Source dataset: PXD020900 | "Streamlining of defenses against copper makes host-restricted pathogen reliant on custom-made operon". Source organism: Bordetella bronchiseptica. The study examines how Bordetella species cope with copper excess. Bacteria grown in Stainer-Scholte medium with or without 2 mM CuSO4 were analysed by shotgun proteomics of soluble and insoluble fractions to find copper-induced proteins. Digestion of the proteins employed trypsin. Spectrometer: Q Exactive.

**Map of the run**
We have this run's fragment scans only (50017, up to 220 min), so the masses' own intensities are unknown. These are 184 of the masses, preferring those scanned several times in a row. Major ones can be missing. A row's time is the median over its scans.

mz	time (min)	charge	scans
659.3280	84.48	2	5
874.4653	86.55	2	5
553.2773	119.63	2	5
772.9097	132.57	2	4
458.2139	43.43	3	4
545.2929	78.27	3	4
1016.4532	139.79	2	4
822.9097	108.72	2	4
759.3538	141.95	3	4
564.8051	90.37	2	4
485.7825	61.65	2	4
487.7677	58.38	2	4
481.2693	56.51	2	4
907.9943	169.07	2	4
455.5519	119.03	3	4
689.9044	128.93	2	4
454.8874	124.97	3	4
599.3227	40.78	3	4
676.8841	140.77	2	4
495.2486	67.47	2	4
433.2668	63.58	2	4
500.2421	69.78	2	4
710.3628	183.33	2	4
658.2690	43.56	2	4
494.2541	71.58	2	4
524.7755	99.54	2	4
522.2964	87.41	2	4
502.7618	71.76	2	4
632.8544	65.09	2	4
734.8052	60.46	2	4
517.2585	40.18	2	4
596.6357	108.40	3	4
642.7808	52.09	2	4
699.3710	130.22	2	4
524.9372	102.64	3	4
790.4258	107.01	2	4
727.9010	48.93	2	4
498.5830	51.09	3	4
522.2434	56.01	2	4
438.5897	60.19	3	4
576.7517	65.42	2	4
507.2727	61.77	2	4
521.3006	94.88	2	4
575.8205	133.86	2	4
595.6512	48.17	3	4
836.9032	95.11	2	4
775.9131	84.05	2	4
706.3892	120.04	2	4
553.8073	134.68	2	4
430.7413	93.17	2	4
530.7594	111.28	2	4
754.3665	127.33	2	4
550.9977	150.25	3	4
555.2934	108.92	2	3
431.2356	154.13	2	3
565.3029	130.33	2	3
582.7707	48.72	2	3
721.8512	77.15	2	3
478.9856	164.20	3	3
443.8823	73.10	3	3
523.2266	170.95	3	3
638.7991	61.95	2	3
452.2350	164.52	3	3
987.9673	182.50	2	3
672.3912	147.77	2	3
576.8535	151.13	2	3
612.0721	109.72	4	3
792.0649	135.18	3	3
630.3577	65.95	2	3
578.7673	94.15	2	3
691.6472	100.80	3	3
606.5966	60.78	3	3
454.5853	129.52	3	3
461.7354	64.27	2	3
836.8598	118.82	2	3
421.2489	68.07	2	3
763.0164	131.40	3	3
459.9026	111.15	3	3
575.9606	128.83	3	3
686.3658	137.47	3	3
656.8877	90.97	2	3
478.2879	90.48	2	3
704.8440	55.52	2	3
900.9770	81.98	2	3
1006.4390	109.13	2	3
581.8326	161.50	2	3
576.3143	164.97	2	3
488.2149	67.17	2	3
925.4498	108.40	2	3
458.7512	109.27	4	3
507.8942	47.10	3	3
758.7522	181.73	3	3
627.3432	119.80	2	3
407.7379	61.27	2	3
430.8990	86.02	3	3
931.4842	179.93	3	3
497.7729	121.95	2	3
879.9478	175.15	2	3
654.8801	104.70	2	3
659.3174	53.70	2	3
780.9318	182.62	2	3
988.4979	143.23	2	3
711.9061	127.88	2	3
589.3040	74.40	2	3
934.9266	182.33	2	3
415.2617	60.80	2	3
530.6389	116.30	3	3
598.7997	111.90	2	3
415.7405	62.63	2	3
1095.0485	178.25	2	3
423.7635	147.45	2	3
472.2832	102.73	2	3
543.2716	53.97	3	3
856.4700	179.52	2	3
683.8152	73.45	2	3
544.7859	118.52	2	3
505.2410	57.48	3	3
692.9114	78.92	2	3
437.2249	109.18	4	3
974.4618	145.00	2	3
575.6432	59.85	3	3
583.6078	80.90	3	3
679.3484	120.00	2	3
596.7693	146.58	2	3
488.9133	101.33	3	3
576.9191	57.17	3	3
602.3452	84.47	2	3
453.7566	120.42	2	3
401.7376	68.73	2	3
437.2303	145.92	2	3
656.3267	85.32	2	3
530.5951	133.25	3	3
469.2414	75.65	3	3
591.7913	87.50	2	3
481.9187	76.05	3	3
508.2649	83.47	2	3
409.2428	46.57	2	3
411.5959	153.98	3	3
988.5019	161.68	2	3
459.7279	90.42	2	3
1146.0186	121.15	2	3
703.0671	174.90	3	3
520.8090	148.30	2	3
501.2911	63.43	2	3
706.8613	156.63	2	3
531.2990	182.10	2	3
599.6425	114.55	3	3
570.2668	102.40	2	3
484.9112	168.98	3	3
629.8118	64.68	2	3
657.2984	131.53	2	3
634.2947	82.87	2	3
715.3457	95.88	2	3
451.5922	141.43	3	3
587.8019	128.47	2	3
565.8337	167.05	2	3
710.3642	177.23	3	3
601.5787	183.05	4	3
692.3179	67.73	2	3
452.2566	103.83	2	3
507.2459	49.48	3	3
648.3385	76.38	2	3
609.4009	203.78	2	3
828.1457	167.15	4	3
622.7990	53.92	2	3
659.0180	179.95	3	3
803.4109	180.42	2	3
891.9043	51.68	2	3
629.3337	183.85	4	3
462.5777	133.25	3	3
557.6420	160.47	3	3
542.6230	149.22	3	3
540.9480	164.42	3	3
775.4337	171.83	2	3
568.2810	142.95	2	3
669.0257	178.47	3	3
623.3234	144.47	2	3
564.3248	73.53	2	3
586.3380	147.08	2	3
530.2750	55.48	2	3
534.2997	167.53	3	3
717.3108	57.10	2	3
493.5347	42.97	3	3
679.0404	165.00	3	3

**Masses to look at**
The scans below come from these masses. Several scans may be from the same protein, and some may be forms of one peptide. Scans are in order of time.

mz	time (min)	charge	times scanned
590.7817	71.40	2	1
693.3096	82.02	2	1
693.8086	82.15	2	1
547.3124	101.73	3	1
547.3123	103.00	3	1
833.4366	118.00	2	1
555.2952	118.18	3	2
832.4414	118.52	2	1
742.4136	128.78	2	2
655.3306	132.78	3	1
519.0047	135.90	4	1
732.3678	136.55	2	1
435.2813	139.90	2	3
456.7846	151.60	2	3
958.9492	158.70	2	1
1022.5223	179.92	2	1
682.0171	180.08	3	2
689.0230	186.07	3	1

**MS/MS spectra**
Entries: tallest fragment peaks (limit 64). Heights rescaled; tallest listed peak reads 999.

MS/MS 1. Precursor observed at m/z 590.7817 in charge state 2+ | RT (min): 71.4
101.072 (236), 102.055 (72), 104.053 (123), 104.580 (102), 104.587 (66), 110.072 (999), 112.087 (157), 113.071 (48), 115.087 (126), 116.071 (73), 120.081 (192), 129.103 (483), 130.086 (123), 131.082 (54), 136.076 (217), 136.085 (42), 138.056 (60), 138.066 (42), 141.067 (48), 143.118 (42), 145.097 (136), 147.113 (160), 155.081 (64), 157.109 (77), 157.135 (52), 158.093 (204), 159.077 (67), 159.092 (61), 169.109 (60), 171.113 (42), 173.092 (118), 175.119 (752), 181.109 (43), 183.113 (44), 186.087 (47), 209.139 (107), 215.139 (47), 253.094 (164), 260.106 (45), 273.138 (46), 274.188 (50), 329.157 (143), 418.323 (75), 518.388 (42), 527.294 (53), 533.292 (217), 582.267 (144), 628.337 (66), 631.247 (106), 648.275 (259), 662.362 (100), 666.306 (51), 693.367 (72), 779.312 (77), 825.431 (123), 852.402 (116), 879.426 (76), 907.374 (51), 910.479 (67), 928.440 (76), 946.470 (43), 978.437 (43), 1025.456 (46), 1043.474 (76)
Proposed sequence: RGDGFDMQVR
Confidence: 0.99
Lower-ranked matches: -
Source protein: D-isomer specific 2-hydroxyacid dehydrogenase (BB1992, A0A0H3LL21)
Assignments: 101.072 (imm Q), 104.053 (imm M), 112.087 (imm R-NH3), 120.081 (imm F), 157.109 (y1-H2O), 158.093 (y1-NH3), 175.119 (y1), 274.188 (y2), 329.157 (b3), 533.292 (y4), 582.267 (parent-NH3²⁺), 631.247 (b6-NH3), 648.275 (b6), 779.312 (b7), 852.402 (y7), 907.374 (b8)

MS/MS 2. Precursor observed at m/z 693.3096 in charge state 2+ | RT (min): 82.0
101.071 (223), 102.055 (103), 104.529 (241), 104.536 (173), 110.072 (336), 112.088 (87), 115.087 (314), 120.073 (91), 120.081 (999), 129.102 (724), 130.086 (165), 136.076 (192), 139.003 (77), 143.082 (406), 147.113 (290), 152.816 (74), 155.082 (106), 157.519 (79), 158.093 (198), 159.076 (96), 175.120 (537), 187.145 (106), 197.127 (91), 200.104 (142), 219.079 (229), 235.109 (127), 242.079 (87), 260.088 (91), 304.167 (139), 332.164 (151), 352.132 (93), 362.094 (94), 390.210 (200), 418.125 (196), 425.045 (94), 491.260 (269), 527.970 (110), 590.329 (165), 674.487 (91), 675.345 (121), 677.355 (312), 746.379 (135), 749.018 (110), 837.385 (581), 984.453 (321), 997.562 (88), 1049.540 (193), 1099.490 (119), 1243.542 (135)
Proposed sequence: AAGSDFC(+57.02)SVTGGTR
Confidence: 0.99
Lower-ranked matches: -
Source protein: Potassium-transporting ATPase ATP-binding subunit (kdpB, A0ABR4RPG6)
Assignments: 112.088 (imm R-NH3), 115.087 (a2), 120.081 (imm F), 143.082 (b2), 158.093 (y1-NH3), 159.076 (internal-TG), 175.120 (y1), 200.104 (b3), 242.079 (internal-GSD-H2O), 260.088 (internal-GSD), 390.210 (y4), 491.260 (y5), 590.329 (y6), 677.355 (y7), 837.385 (y8), 984.453 (y9), 1099.490 (y10), 1243.542 (y12)

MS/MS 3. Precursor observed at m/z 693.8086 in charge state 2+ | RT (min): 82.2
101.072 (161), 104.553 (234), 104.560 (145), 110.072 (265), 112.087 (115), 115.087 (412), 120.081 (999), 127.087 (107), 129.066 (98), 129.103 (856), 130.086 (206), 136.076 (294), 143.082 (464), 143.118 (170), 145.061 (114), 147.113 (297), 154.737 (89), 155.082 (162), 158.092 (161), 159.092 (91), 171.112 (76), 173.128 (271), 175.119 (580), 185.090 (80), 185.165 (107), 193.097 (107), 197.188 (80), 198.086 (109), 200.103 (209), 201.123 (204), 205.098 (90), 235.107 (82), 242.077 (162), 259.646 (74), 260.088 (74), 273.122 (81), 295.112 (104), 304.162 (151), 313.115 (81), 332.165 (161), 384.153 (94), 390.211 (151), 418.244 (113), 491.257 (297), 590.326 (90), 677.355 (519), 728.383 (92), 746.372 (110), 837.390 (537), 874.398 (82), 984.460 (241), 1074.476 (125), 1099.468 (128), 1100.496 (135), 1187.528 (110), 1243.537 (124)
Proposed sequence: AAGSDFC(+57.02)SVTGGTR isolated at M+1
Confidence: 0.99
Lower-ranked matches: -
Source protein: Potassium-transporting ATPase ATP-binding subunit (kdpB, A0ABR4RPG6)
Assignments: 101.072 (internal-AG-CO), 112.087 (imm R-NH3), 115.087 (a2), 120.081 (imm F), 129.066 (internal-AG), 143.082 (b2), 145.061 (internal-GS), 158.092 (y1-NH3), 173.128 (internal-VT-CO), 175.119 (y1), 200.103 (b3), 201.123 (internal-VT), 242.077 (internal-GSD-H2O), 260.088 (internal-GSD), 384.153 (b5-H2O), 390.211 (y4), 491.257 (y5), 590.326 (y6), 677.355 (y7), 837.390 (y8), 984.460 (y9), 1243.537 (y12)

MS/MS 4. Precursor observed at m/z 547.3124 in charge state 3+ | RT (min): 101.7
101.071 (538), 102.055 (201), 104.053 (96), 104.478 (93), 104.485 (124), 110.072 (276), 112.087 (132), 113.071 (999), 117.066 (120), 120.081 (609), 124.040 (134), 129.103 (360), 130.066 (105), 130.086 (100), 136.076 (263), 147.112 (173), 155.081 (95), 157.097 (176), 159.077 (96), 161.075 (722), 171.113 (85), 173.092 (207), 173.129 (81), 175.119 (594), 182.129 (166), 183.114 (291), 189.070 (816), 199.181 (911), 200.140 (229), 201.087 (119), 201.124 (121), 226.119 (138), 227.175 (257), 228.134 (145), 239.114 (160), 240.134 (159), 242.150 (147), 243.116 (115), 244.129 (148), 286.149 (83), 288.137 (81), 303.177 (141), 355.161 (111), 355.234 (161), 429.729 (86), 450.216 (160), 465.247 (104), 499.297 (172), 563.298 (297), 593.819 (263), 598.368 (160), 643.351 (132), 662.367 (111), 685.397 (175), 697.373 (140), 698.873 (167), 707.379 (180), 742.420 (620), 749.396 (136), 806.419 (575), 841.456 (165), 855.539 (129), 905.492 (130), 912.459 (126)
Proposed sequence: IIQVGSLAGSPTANRR
Confidence: 0.90
Lower-ranked matches: -
Source protein: D-isomer specific 2-hydroxyacid dehydrogenase (BB1992, A0A0H3LL21)
Assignments: 101.071 (imm Q), 112.087 (imm R-NH3), 175.119 (y1), 199.181 (a2), 226.119 (internal-VGS-H2O), 227.175 (b2), 242.150 (internal-LAG), 244.129 (internal-VGS), 355.234 (b3), 429.729 (y8²⁺), 465.247 (y9²⁺), 593.819 (y12²⁺), 643.351 (y13²⁺), 697.373 (y6-NH3), 698.873 (y14-NH3²⁺), 707.379 (y14²⁺), 912.459 (y9-NH3)
Further peaks fit a co-eluting peptide: GMVGSVLM(+15.99)QR, 2+, precursor 547.28. Ions: 189.070 (b2), 288.137 (b3), 303.177 (y2), 563.298 (y4), 662.367 (y5), 749.396 (y6), 806.419 (y7), 905.492 (y8)

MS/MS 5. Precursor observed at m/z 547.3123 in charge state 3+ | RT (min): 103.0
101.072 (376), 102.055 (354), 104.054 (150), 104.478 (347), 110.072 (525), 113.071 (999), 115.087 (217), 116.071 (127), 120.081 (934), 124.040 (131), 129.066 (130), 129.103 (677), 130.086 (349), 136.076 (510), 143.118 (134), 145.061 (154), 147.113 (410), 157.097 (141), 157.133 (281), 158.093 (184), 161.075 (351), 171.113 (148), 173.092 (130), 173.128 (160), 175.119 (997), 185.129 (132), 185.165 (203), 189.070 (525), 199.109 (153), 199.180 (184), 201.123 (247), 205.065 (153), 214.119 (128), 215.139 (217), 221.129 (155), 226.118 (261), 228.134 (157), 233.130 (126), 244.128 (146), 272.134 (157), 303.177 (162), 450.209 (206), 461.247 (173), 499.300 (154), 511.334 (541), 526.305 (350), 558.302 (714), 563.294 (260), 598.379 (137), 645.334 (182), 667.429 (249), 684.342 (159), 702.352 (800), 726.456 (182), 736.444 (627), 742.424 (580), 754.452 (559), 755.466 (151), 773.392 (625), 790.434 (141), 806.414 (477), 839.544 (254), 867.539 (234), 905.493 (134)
Proposed sequence: RIIQVGSLAGSPTANR
Confidence: 0.99
Lower-ranked matches: -
Source protein: D-isomer specific 2-hydroxyacid dehydrogenase (BB1992, A0A0H3LL21)
Assignments: 101.072 (imm Q), 158.093 (y1-NH3), 175.119 (y1), 226.118 (internal-VGS-H2O), 244.128 (internal-VGS), 272.134 (y2-NH3), 461.247 (y4), 511.334 (b4), 558.302 (y5), 645.334 (y6), 667.429 (b6), 684.342 (y7-H2O), 702.352 (y7), 736.444 (b7-H2O), 742.424 (y15²⁺), 754.452 (b7), 773.392 (y8), 839.544 (a8), 867.539 (b8)

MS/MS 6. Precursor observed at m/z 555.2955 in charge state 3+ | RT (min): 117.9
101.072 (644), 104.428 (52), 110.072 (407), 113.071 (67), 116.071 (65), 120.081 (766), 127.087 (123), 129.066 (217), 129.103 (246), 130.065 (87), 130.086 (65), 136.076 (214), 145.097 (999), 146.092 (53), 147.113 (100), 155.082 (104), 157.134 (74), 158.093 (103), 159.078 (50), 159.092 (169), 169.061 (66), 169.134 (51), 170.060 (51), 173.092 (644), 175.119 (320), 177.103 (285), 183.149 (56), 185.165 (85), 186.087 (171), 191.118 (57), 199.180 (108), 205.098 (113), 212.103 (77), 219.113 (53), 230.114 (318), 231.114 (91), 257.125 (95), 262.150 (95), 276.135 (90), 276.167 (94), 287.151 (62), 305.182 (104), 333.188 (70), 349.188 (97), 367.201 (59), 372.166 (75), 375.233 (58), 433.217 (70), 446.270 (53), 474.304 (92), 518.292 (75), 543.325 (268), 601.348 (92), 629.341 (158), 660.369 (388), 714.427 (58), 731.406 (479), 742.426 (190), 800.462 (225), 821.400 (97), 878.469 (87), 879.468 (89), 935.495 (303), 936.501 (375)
Proposed sequence: AGQWGQVHGSIPLGTR
Confidence: 0.99
Lower-ranked matches: -
Source protein: D-isomer specific 2-hydroxyacid dehydrogenase (BB1992, A0A0H3LL21)
Assignments: 101.072 (a2), 110.072 (imm H), 129.066 (b2), 158.093 (y1-NH3), 159.092 (imm W), 175.119 (y1), 257.125 (b3), 276.167 (y2), 333.188 (y3), 372.166 (internal-GQW), 446.270 (y4), 543.325 (y5), 800.462 (y8)

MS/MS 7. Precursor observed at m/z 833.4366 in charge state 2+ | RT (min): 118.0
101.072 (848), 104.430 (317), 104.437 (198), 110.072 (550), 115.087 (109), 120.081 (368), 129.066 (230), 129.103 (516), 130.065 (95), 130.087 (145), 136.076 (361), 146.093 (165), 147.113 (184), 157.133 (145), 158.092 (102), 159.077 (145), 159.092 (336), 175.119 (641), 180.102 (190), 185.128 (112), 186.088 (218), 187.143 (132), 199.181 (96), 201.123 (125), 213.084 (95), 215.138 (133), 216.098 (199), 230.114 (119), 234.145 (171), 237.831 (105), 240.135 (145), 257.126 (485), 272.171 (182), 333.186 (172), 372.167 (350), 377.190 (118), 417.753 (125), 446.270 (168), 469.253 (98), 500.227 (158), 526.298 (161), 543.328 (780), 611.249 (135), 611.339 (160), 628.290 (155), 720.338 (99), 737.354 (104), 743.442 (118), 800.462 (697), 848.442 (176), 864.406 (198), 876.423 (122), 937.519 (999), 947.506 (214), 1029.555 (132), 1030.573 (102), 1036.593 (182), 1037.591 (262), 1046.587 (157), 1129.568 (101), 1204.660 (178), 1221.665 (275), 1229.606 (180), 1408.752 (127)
Proposed sequence: AGQWGQVHGSIPLGTR isolated at M+2
Confidence: 0.99
Lower-ranked matches: -
Source protein: D-isomer specific 2-hydroxyacid dehydrogenase (BB1992, A0A0H3LL21)
Assignments: 101.072 (a2), 110.072 (imm H), 129.066 (b2), 158.092 (y1-NH3), 159.077 (internal-GT), 159.092 (imm W), 175.119 (y1), 186.088 (internal-GQ), 201.123 (internal-SI), 257.126 (b3), 333.186 (y3), 372.167 (internal-GQW), 446.270 (y4), 500.227 (b5), 526.298 (y5-NH3), 543.328 (y5), 611.249 (b6-NH3), 611.339 (y12²⁺), 628.290 (b6), 743.442 (y7), 800.462 (y8), 864.406 (b8), 937.519 (y9), 1036.593 (y10), 1037.591 (y10 M+1), 1204.660 (y12-NH3), 1221.665 (y12)

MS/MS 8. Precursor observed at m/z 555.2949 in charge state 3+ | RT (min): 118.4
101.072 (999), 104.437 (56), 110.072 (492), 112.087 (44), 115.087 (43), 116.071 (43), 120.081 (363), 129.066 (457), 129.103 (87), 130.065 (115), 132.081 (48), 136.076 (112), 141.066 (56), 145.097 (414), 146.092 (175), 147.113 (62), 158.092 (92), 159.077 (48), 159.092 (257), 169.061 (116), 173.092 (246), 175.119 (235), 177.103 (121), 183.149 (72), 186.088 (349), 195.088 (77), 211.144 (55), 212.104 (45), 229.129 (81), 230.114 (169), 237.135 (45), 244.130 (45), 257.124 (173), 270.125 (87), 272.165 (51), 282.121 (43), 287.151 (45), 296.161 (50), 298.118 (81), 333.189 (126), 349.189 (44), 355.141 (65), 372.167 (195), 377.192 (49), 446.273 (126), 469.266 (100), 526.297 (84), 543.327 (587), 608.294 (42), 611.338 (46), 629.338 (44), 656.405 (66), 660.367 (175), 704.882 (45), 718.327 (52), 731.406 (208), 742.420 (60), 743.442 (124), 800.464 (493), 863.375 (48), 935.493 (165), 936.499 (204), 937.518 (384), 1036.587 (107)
Same precursor as scan 6. Recurring here: that scan's b2, b3, y1, y3, y4, y5 and y8.
Proposed sequence: AGQWGQVHGSIPLGTR
Confidence: 0.99
Lower-ranked matches: -
Source protein: D-isomer specific 2-hydroxyacid dehydrogenase (BB1992, A0A0H3LL21)
Assignments: 101.072 (a2), 110.072 (imm H), 112.087 (imm R-NH3), 129.066 (b2), 141.066 (internal-GT-H2O), 158.092 (y1-NH3), 159.077 (internal-GT), 159.092 (imm W), 175.119 (y1), 183.149 (internal-IP-CO), 186.088 (internal-GQ), 195.088 (internal-HG), 211.144 (internal-IP), 229.129 (a3), 237.135 (internal-VH), 257.124 (b3), 272.165 (y5²⁺), 282.121 (internal-HGS), 333.189 (y3), 372.167 (internal-GQW), 446.273 (y4), 469.266 (y9²⁺), 526.297 (y5-NH3), 543.327 (y5), 611.338 (y12²⁺), 656.405 (y6), 743.442 (y7), 800.464 (y8), 937.518 (y9), 1036.587 (y10)

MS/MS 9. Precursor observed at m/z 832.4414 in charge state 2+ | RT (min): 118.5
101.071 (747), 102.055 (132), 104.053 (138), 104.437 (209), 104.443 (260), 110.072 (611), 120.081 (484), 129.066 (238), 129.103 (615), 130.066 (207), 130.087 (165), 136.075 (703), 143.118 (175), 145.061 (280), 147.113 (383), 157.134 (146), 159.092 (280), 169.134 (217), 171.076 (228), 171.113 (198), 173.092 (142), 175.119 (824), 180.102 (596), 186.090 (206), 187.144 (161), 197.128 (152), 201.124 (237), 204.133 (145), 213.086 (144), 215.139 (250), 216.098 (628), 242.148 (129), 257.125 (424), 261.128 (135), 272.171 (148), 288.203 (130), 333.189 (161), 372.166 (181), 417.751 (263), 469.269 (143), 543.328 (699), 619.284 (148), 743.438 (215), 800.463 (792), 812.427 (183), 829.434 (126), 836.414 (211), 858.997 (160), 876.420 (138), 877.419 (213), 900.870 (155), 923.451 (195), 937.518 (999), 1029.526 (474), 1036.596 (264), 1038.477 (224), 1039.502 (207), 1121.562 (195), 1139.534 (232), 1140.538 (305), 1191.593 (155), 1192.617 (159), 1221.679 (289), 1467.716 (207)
Same neutral mass as scan 6, in a different charge state. The peaks in common include that scan's b2, b3, y1, y3, y5 and y8.
Proposed sequence: AGQWGQVHGSIPLGTR
Confidence: 0.90
Lower-ranked matches: -
Source protein: D-isomer specific 2-hydroxyacid dehydrogenase (BB1992, A0A0H3LL21)
Assignments: 101.071 (a2), 110.072 (imm H), 129.066 (b2), 159.092 (imm W), 175.119 (y1), 257.125 (b3), 333.189 (y3), 372.166 (internal-GQW), 469.269 (y9²⁺), 543.328 (y5), 743.438 (y7), 800.463 (y8), 937.518 (y9), 1036.596 (y10), 1121.562 (b11), 1221.679 (y12)

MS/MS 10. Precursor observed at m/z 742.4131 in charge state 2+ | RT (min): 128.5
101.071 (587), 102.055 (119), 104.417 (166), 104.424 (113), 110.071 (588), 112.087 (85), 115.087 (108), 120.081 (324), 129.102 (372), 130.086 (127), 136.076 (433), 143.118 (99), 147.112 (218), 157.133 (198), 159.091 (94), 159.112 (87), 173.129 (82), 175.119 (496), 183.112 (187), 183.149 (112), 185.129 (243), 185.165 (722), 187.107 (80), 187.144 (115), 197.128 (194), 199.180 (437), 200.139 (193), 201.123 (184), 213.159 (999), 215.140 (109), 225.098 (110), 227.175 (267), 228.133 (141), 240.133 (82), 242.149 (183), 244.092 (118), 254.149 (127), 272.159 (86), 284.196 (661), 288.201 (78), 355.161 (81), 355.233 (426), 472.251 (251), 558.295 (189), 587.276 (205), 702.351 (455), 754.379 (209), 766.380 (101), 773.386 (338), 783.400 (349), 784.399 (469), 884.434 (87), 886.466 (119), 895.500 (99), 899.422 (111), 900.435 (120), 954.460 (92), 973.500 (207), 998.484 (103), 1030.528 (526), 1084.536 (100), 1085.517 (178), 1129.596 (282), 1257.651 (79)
Relative to scan 5, the neutral mass is about 156.10 Da lighter. Shared peaks include that scan's y1, y5, y7 and y8. Moved by the same mass: scan 5's b4 to 355.233 (b3 here).
Proposed sequence: IIQVGSLAGSPTANR
Confidence: 0.99
Lower-ranked matches: -
Source protein: D-isomer specific 2-hydroxyacid dehydrogenase (BB1992, A0A0H3LL21)
Assignments: 101.071 (imm Q), 112.087 (imm R-NH3), 175.119 (y1), 199.180 (a2), 227.175 (b2), 242.149 (internal-LAG), 254.149 (internal-SLA-H2O), 272.159 (internal-SLA), 355.233 (b3), 558.295 (y5), 702.351 (y7), 773.386 (y8), 886.466 (y9), 973.500 (y10), 1030.528 (y11), 1129.596 (y12), 1257.651 (y13)
Further peaks fit a co-eluting peptide: VLALSVDPVDSHTK, 2+, precursor 740.91. Ions: 147.112 (y1), 213.159 (b2), 284.196 (b3), 472.251 (y4), 587.276 (y5), 783.400 (y7)

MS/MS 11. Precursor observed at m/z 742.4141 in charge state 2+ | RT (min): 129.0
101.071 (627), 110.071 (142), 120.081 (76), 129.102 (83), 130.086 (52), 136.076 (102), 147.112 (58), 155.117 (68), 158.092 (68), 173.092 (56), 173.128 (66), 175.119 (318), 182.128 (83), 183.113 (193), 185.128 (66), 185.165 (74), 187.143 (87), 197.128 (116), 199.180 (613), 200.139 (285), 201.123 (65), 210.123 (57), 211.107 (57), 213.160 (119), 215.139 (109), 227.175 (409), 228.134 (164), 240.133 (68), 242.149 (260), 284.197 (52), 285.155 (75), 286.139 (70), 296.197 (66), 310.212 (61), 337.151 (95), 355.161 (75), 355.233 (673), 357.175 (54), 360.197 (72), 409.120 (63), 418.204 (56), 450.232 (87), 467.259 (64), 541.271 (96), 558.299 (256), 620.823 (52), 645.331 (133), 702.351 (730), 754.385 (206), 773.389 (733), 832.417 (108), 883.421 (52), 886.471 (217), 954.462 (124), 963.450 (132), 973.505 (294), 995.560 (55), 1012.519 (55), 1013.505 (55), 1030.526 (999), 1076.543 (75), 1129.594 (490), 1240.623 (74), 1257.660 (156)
The same precursor as scan 10. The peaks in common include that scan's y5, y7, y8, y9, y10, y11, y12 and y13.
Proposed sequence: IIQVGSLAGSPTANR
Confidence: 0.99
Lower-ranked matches: -
Source protein: D-isomer specific 2-hydroxyacid dehydrogenase (BB1992, A0A0H3LL21)
Assignments: 101.071 (imm Q), 158.092 (y1-NH3), 173.092 (internal-TA), 173.128 (internal-SL-CO), 175.119 (y1), 183.113 (internal-SL-H2O), 185.128 (internal-LA), 199.180 (a2), 200.139 (internal-QV-CO), 201.123 (internal-SL), 227.175 (b2), 228.134 (internal-QV), 242.149 (internal-IQ), 285.155 (internal-QVG), 286.139 (internal-SPT), 355.233 (b3), 357.175 (internal-SPTA), 360.197 (y3), 541.271 (y5-NH3), 558.299 (y5), 645.331 (y6), 702.351 (y7), 773.389 (y8), 886.471 (y9), 973.505 (y10), 1012.519 (y11-H2O), 1013.505 (y11-NH3), 1030.526 (y11), 1129.594 (y12), 1240.623 (y13-NH3), 1257.660 (y13)

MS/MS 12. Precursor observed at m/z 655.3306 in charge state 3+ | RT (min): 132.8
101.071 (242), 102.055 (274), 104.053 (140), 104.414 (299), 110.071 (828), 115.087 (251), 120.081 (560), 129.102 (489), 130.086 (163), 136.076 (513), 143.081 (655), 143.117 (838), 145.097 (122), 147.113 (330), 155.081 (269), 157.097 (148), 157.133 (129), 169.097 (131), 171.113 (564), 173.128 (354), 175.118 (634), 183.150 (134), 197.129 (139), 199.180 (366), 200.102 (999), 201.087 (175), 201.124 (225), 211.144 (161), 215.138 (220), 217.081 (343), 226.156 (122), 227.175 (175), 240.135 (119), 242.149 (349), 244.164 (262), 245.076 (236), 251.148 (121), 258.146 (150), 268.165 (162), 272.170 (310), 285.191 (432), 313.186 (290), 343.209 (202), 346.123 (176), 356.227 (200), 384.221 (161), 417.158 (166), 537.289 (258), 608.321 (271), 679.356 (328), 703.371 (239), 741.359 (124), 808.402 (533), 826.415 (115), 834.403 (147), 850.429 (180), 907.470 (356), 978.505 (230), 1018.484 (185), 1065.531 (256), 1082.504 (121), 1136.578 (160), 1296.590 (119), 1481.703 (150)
Proposed sequence: AAGLAVTDEASAVEAAGHAPR
Confidence: 0.99
Lower-ranked matches: -
Source protein: 2-C-methyl-D-erythritol 4-phosphate cytidylyltransferase (ispD, Q7WCW3)
Assignments: 102.055 (imm E), 110.071 (imm H), 115.087 (a2), 143.081 (b2), 175.118 (y1), 200.102 (b3), 240.135 (internal-SAV-H2O), 242.149 (internal-AGL), 258.146 (internal-SAV), 272.170 (y2), 285.191 (a4), 313.186 (b4), 343.209 (y3), 346.123 (internal-TDE), 356.227 (a5), 384.221 (b5), 417.158 (internal-TDEA), 537.289 (y5), 608.321 (y6), 679.356 (y7), 741.359 (y15²⁺), 808.402 (y8), 826.415 (y17²⁺), 907.470 (y9), 978.505 (y10), 1065.531 (y11), 1136.578 (y12), 1481.703 (y15)

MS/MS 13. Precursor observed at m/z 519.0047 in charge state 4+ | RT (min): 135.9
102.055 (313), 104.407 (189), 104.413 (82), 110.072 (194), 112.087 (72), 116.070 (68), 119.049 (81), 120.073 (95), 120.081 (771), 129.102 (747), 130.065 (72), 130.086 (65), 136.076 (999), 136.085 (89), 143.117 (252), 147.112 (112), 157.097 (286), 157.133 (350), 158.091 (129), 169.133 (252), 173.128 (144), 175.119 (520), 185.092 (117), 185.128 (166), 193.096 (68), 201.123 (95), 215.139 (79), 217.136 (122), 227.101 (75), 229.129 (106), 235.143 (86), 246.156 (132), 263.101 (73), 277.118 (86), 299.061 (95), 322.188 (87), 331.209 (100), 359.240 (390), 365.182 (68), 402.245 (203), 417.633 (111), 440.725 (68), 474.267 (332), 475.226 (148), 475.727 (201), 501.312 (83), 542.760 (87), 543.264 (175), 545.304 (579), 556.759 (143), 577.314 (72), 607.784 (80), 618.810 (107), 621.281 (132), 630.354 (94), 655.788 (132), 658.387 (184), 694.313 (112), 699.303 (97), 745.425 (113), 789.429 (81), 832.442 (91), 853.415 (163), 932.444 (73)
Proposed sequence: RRDDVSYGYESSLADLAR
Confidence: 0.99
Lower-ranked matches: -
Source protein: D-isomer specific 2-hydroxyacid dehydrogenase (BB1992, A0A0H3LL21)
Assignments: 102.055 (imm E), 112.087 (imm R-NH3), 136.076 (imm Y), 158.091 (y1-NH3), 175.119 (y1), 229.129 (y2-NH3), 246.156 (y2), 359.240 (y3), 365.182 (b6²⁺), 474.267 (y4), 475.226 (b8²⁺), 543.264 (b4), 545.304 (y5), 556.759 (b9²⁺), 621.281 (b10²⁺), 655.788 (b11-H2O²⁺), 658.387 (y6), 699.303 (b12-H2O²⁺), 745.425 (y7)

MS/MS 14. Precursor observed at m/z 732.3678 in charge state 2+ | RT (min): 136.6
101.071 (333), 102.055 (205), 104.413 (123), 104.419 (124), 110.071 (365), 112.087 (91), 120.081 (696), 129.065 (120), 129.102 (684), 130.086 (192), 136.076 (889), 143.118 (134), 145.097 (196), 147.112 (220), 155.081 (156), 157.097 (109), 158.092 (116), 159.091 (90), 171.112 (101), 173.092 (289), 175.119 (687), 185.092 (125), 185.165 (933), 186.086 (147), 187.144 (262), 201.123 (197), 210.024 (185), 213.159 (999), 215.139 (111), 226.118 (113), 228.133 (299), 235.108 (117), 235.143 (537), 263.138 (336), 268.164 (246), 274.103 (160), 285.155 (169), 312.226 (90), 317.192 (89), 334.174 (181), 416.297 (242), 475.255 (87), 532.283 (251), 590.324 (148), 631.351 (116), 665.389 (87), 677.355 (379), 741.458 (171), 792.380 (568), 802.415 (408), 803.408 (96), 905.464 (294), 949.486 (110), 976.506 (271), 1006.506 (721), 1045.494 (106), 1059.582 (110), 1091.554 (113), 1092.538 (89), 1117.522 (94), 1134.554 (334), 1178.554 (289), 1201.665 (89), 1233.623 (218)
Proposed sequence: ATLSDALDSGGSTLR
Confidence: 0.99
Lower-ranked matches: -
Source protein: Formamidopyrimidine-DNA glycosylase (mutM, A0A0H3LJJ1)
Assignments: 112.087 (imm R-NH3), 145.097 (a2), 155.081 (b2-H2O), 158.092 (y1-NH3), 173.092 (b2), 175.119 (y1), 268.164 (b3-H2O), 274.103 (internal-SDA), 590.324 (y6), 677.355 (y7), 792.380 (y8), 905.464 (y9), 976.506 (y10), 1178.554 (y12)
Further peaks fit a co-eluting peptide: YVAAGFNPIDLKR, 2+, precursor 732.40. Ions: 263.138 (b2), 334.174 (b3), 416.297 (y3), 741.458 (y6), 1201.665 (y11)

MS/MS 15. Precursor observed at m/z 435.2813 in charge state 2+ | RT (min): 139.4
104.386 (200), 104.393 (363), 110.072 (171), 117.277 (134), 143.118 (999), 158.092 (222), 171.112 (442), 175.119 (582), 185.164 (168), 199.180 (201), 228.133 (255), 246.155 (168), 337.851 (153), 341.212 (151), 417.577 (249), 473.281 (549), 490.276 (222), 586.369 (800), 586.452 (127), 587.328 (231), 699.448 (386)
Proposed sequence: GLIINIAR
Confidence: 0.55
Lower-ranked matches: GIIINIAR (prob. 0.35)
I/L variants: identical fragment masses.
Source protein: D-isomer specific 2-hydroxyacid dehydrogenase (BB1992, A0A0H3LL21)
Assignments, assuming the first: 143.118 (a2), 158.092 (y1-NH3), 171.112 (b2), 175.119 (y1), 228.133 (internal-IN), 246.155 (y2), 473.281 (y4), 586.369 (y5), 699.448 (y6)

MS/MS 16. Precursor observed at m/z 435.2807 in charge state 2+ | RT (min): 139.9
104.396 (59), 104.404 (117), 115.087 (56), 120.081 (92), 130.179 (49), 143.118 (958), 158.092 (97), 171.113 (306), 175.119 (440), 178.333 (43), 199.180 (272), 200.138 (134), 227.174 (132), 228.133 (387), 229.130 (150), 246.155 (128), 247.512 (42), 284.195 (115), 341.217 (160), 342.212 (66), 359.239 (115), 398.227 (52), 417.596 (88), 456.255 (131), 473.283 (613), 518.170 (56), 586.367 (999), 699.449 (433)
Proposed sequence: GLIINIAR
Confidence: 0.60
Lower-ranked matches: GIIINIAR (prob. 0.40)
I/L variants: identical fragment masses.
Source protein: D-isomer specific 2-hydroxyacid dehydrogenase (BB1992, A0A0H3LL21)
Assignments, assuming the first: 143.118 (a2), 158.092 (y1-NH3), 171.113 (b2), 175.119 (y1), 199.180 (internal-LI-CO), 200.138 (internal-IN-CO), 227.174 (internal-LI), 228.133 (internal-IN), 229.130 (y2-NH3), 246.155 (y2), 284.195 (b3), 341.217 (internal-IIN), 342.212 (y3-NH3), 359.239 (y3), 456.255 (y4-NH3), 473.283 (y4), 586.367 (y5), 699.449 (y6)

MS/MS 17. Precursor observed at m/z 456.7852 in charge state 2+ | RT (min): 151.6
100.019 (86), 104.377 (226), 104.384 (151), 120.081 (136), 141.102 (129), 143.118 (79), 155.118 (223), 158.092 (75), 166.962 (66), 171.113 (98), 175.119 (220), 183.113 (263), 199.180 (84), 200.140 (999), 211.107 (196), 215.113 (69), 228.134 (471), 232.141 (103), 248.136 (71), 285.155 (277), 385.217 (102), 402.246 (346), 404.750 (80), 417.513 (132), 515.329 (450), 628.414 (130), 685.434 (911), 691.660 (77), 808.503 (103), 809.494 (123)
Proposed sequence: NLGIIGLGR
Confidence: 0.99
Lower-ranked matches: -
Source protein: D-isomer specific 2-hydroxyacid dehydrogenase (BB1992, A0A0H3LL21)
Assignments: 143.118 (internal-LG-CO), 158.092 (y1-NH3), 171.113 (internal-LG), 175.119 (y1), 200.140 (a2), 211.107 (b2-NH3), 215.113 (y2-NH3), 228.134 (b2), 232.141 (y2), 285.155 (b3), 385.217 (y4-NH3), 402.246 (y4), 515.329 (y5), 628.414 (y6), 685.434 (y7)

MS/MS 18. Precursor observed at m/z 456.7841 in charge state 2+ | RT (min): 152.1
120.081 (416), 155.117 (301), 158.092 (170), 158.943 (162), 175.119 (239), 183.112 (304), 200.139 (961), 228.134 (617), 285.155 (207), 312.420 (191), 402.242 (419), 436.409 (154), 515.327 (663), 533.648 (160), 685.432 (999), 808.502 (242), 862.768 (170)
The same precursor as scan 17. Recurring here: that scan's b2, b3, y1, y4, y5 and y7.
Proposed sequence: NLGIIGLGR
Confidence: 0.99
Lower-ranked matches: -
Source protein: D-isomer specific 2-hydroxyacid dehydrogenase (BB1992, A0A0H3LL21)
Assignments: 158.092 (y1-NH3), 175.119 (y1), 200.139 (a2), 228.134 (b2), 285.155 (b3), 402.242 (y4), 515.327 (y5), 685.432 (y7)

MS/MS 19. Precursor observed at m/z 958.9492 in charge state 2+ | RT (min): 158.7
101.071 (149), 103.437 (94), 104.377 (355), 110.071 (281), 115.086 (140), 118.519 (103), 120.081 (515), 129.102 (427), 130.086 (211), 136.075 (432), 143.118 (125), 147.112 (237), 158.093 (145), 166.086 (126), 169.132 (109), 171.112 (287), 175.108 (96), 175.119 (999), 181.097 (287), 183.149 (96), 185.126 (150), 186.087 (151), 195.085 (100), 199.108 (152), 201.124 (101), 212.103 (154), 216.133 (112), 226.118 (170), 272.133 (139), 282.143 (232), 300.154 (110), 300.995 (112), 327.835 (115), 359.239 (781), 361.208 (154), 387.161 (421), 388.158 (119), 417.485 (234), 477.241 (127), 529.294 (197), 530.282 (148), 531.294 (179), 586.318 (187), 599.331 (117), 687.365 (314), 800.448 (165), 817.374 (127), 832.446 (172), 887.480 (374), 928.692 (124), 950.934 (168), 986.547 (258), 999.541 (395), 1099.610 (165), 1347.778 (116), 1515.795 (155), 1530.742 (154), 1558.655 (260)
Against scan 13, the neutral mass is about 156.11 Da lighter. The peaks in common include scan 13's y1 and y3. Shifted by that mass: that scan's b4 to 387.161 (b3 here).
Proposed sequence: RDDVSYGYESSLADLAR
Confidence: 0.70
Lower-ranked matches: -
Source protein: D-isomer specific 2-hydroxyacid dehydrogenase (BB1992, A0A0H3LL21), if the peptide is right
Assignments: 136.075 (imm Y), 158.093 (y1-NH3), 175.119 (y1), 272.133 (b2), 300.154 (internal-LAD), 359.239 (y3), 387.161 (b3), 832.446 (y8), 1530.742 (y14), 1558.655 (b14)

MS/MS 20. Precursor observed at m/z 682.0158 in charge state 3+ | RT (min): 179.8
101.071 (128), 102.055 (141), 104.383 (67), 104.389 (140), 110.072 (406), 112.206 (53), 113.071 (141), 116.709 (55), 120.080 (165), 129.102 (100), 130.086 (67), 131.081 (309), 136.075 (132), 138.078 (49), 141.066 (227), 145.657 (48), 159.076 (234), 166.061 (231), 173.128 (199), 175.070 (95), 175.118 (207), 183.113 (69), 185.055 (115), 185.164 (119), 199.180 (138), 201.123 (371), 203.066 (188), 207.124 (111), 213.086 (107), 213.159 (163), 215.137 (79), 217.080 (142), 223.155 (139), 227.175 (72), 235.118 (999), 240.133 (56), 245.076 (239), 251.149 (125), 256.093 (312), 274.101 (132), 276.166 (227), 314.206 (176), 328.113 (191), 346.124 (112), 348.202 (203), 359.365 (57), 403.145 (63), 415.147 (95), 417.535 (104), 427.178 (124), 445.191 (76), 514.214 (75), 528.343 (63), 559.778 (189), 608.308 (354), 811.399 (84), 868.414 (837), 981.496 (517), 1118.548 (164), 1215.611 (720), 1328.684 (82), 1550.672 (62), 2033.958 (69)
Proposed sequence: ASDETVLLPHIGSATFETR
Confidence: 0.99
Lower-ranked matches: -
Source protein: D-isomer specific 2-hydroxyacid dehydrogenase (BB1992, A0A0H3LL21)
Assignments: 102.055 (imm E), 110.072 (imm H), 120.080 (imm F), 131.081 (a2), 141.066 (b2-H2O), 159.076 (b2), 173.128 (internal-TV-CO), 175.070 (internal-SD-CO), 175.118 (y1), 183.113 (internal-TV-H2O), 185.055 (internal-SD-H2O), 185.164 (internal-VL-CO), 199.180 (internal-LL-CO), 201.123 (internal-TV), 203.066 (internal-SD), 207.124 (internal-PH-CO), 213.159 (internal-VL), 217.080 (internal-DE-CO), 223.155 (internal-HI-CO), 227.175 (internal-LL), 235.118 (internal-PH), 245.076 (internal-DE), 251.149 (internal-HI), 256.093 (b3-H2O), 274.101 (b3), 276.166 (y2), 314.206 (internal-TVL), 328.113 (internal-DET-H2O), 346.124 (internal-DET), 348.202 (internal-LPH), 403.145 (b4), 445.191 (internal-DETV), 559.778 (y10²⁺), 608.308 (y11²⁺), 811.399 (y7), 868.414 (y8), 981.496 (y9), 1118.548 (y10), 1215.611 (y11), 1328.684 (y12)

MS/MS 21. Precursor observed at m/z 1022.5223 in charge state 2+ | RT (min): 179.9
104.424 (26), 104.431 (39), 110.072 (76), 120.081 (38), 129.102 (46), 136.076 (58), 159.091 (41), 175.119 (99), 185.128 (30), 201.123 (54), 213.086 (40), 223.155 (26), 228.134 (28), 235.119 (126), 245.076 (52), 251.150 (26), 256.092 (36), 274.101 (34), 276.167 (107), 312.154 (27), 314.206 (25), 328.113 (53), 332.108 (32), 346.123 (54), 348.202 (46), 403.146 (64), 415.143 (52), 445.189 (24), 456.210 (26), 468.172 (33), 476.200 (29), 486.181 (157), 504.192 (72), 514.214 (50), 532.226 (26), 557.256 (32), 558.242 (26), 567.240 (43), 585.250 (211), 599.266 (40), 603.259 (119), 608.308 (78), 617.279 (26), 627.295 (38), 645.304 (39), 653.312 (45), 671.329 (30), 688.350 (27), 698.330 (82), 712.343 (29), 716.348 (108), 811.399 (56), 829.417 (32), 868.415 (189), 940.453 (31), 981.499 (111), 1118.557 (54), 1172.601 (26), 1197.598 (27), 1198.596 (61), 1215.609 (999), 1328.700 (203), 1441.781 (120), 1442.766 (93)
Same neutral mass as scan 20, in a different charge state and at about the same time. Recurring here: that scan's y2, y7, y8, y9, y10, y11, y11²⁺ and y12.
Proposed sequence: ASDETVLLPHIGSATFETR
Confidence: 0.99
Lower-ranked matches: -
Source protein: D-isomer specific 2-hydroxyacid dehydrogenase (BB1992, A0A0H3LL21)
Assignments: 110.072 (imm H), 120.081 (imm F), 175.119 (y1), 201.123 (internal-TV), 223.155 (internal-HI-CO), 235.119 (internal-PH), 245.076 (internal-DE), 251.150 (internal-HI), 256.092 (b3-H2O), 274.101 (b3), 276.167 (y2), 314.206 (internal-TVL), 328.113 (internal-DET-H2O), 332.108 (internal-SDE), 346.123 (internal-DET), 348.202 (internal-LPH), 403.146 (b4), 445.189 (internal-DETV), 476.200 (a5), 486.181 (b5-H2O), 504.192 (b5), 585.250 (b6-H2O), 603.259 (b6), 608.308 (y11²⁺), 688.350 (a7), 698.330 (b7-H2O), 716.348 (b7), 811.399 (y7), 829.417 (b8), 868.415 (y8), 981.499 (y9), 1118.557 (y10), 1197.598 (y11-H2O), 1198.596 (y11-NH3), 1215.609 (y11), 1328.700 (y12), 1441.781 (y13)

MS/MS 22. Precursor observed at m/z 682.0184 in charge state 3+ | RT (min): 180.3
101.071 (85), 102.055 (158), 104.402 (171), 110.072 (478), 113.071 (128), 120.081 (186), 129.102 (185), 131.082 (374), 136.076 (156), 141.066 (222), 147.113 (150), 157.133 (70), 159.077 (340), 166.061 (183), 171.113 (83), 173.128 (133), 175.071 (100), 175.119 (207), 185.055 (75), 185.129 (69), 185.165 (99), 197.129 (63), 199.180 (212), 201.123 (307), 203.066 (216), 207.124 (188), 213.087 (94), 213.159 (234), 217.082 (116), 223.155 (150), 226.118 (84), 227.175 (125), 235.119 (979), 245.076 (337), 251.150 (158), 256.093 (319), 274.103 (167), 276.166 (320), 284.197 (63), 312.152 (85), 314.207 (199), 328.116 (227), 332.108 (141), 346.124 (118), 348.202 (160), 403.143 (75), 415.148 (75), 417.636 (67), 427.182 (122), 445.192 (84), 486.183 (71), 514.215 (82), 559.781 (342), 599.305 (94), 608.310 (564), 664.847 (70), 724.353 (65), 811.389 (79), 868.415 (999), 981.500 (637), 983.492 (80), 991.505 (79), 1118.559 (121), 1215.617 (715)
Same neutral mass as scan 21, at another charge and at about the same time. The peaks in common include scan 21's y1, y2, y7, y8, y9, y10, y11 and y11²⁺.
Proposed sequence: ASDETVLLPHIGSATFETR
Confidence: 0.99
Lower-ranked matches: -
Source protein: D-isomer specific 2-hydroxyacid dehydrogenase (BB1992, A0A0H3LL21)
Assignments: 102.055 (imm E), 110.072 (imm H), 120.081 (imm F), 131.082 (a2), 141.066 (b2-H2O), 159.077 (b2), 171.113 (internal-IG), 173.128 (internal-TV-CO), 175.071 (internal-SD-CO), 175.119 (y1), 185.055 (internal-SD-H2O), 185.165 (internal-VL-CO), 199.180 (internal-LL-CO), 201.123 (internal-TV), 203.066 (internal-SD), 207.124 (internal-PH-CO), 213.159 (internal-VL), 217.082 (internal-DE-CO), 223.155 (internal-HI-CO), 227.175 (internal-LL), 235.119 (internal-PH), 245.076 (internal-DE), 251.150 (internal-HI), 256.093 (b3-H2O), 274.103 (b3), 276.166 (y2), 314.207 (internal-TVL), 328.116 (internal-DET-H2O), 332.108 (internal-SDE), 346.124 (internal-DET), 348.202 (internal-LPH), 403.143 (b4), 445.192 (internal-DETV), 486.183 (b5-H2O), 559.781 (y10²⁺), 599.305 (y11-H2O²⁺), 608.310 (y11²⁺), 664.847 (y12²⁺), 724.353 (y6), 811.389 (y7), 868.415 (y8), 981.500 (y9), 1118.559 (y10), 1215.617 (y11)

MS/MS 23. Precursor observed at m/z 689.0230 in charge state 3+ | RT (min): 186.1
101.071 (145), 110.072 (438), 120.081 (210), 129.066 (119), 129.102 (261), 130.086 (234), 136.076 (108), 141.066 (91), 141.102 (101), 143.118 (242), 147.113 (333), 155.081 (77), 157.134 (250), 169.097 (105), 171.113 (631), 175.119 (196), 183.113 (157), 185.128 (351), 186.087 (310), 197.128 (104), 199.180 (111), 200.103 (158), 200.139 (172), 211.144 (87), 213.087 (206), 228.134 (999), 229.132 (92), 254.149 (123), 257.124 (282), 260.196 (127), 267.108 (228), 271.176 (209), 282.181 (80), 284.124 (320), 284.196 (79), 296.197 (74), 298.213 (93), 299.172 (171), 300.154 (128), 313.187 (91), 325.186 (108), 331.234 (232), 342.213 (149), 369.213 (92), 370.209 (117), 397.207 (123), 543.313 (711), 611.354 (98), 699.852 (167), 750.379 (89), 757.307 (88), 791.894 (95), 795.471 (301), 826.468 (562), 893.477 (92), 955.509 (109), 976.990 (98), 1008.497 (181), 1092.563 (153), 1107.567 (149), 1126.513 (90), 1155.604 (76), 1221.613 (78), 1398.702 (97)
Proposed sequence: LGGAALDVFEHEPSVPDALK
Confidence: 0.99
Lower-ranked matches: -
Source protein: D-isomer specific 2-hydroxyacid dehydrogenase (BB1992, A0A0H3LL21)
Assignments: 101.071 (internal-GA-CO), 110.072 (imm H), 120.081 (imm F), 129.066 (internal-GA), 129.102 (y1-H2O), 130.086 (y1-NH3), 143.118 (a2), 147.113 (y1), 157.134 (internal-AL-CO), 171.113 (b2), 185.128 (internal-AL), 186.087 (internal-GGA), 197.128 (internal-VP), 200.103 (internal-GAA), 200.139 (a3), 213.087 (internal-PD), 228.134 (b3), 257.124 (internal-GGAA), 260.196 (y2), 267.108 (internal-EH), 271.176 (a4), 284.124 (internal-PDA), 299.172 (b4), 300.154 (internal-ALD), 313.187 (internal-GAAL), 331.234 (y3), 342.213 (a5), 370.209 (b5), 397.207 (internal-PDAL), 543.313 (y5), 791.894 (y14²⁺), 826.468 (y8), 955.509 (y9), 1092.563 (y10), 1221.613 (y11)

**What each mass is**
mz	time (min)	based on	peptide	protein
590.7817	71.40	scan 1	RGDGFDMQVR	D-isomer specific 2-hydroxyacid dehydrogenase (A0A0H3LL21)
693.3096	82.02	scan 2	AAGSDFC(+57.02)SVTGGTR	kdpB
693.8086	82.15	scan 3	AAGSDFC(+57.02)SVTGGTR isolated at M+1	kdpB
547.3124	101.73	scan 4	IIQVGSLAGSPTANRR	D-isomer specific 2-hydroxyacid dehydrogenase (A0A0H3LL21)
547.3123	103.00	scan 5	RIIQVGSLAGSPTANR	D-isomer specific 2-hydroxyacid dehydrogenase (A0A0H3LL21)
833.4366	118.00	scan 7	AGQWGQVHGSIPLGTR isolated at M+2	D-isomer specific 2-hydroxyacid dehydrogenase (A0A0H3LL21)
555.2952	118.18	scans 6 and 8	AGQWGQVHGSIPLGTR	D-isomer specific 2-hydroxyacid dehydrogenase (A0A0H3LL21)
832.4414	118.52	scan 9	AGQWGQVHGSIPLGTR	D-isomer specific 2-hydroxyacid dehydrogenase (A0A0H3LL21)
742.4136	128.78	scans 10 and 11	IIQVGSLAGSPTANR	D-isomer specific 2-hydroxyacid dehydrogenase (A0A0H3LL21)
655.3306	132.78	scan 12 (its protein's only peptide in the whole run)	AAGLAVTDEASAVEAAGHAPR	ispD (rests on one peptide)
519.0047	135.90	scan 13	RRDDVSYGYESSLADLAR	D-isomer specific 2-hydroxyacid dehydrogenase (A0A0H3LL21)
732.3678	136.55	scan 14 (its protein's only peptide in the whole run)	ATLSDALDSGGSTLR	mutM (rests on one peptide)
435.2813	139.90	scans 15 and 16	GLIINIAR (I or L uncertain)	D-isomer specific 2-hydroxyacid dehydrogenase (A0A0H3LL21)
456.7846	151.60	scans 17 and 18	NLGIIGLGR	D-isomer specific 2-hydroxyacid dehydrogenase (A0A0H3LL21)
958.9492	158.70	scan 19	RDDVSYGYESSLADLAR (uncertain)	D-isomer specific 2-hydroxyacid dehydrogenase (A0A0H3LL21), if the peptide is right
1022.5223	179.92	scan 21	ASDETVLLPHIGSATFETR	D-isomer specific 2-hydroxyacid dehydrogenase (A0A0H3LL21)
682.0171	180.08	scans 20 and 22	ASDETVLLPHIGSATFETR	D-isomer specific 2-hydroxyacid dehydrogenase (A0A0H3LL21)
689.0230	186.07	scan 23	LGGAALDVFEHEPSVPDALK	D-isomer specific 2-hydroxyacid dehydrogenase (A0A0H3LL21)

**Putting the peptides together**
- Scans 1, 4, 5, 6, 7, 8, 9, 10, 11, 13, 15, 16, 17, 18, 20, 21, 22 and 23: 10 peptides of D-isomer specific 2-hydroxyacid dehydrogenase (BB1992, A0A0H3LL21). These scans cover residues 6-22, 131-146, 151-159, 167-176, 182-199, 230-237 and 255-293 of its 317 residues. Scan 19 may belong here too.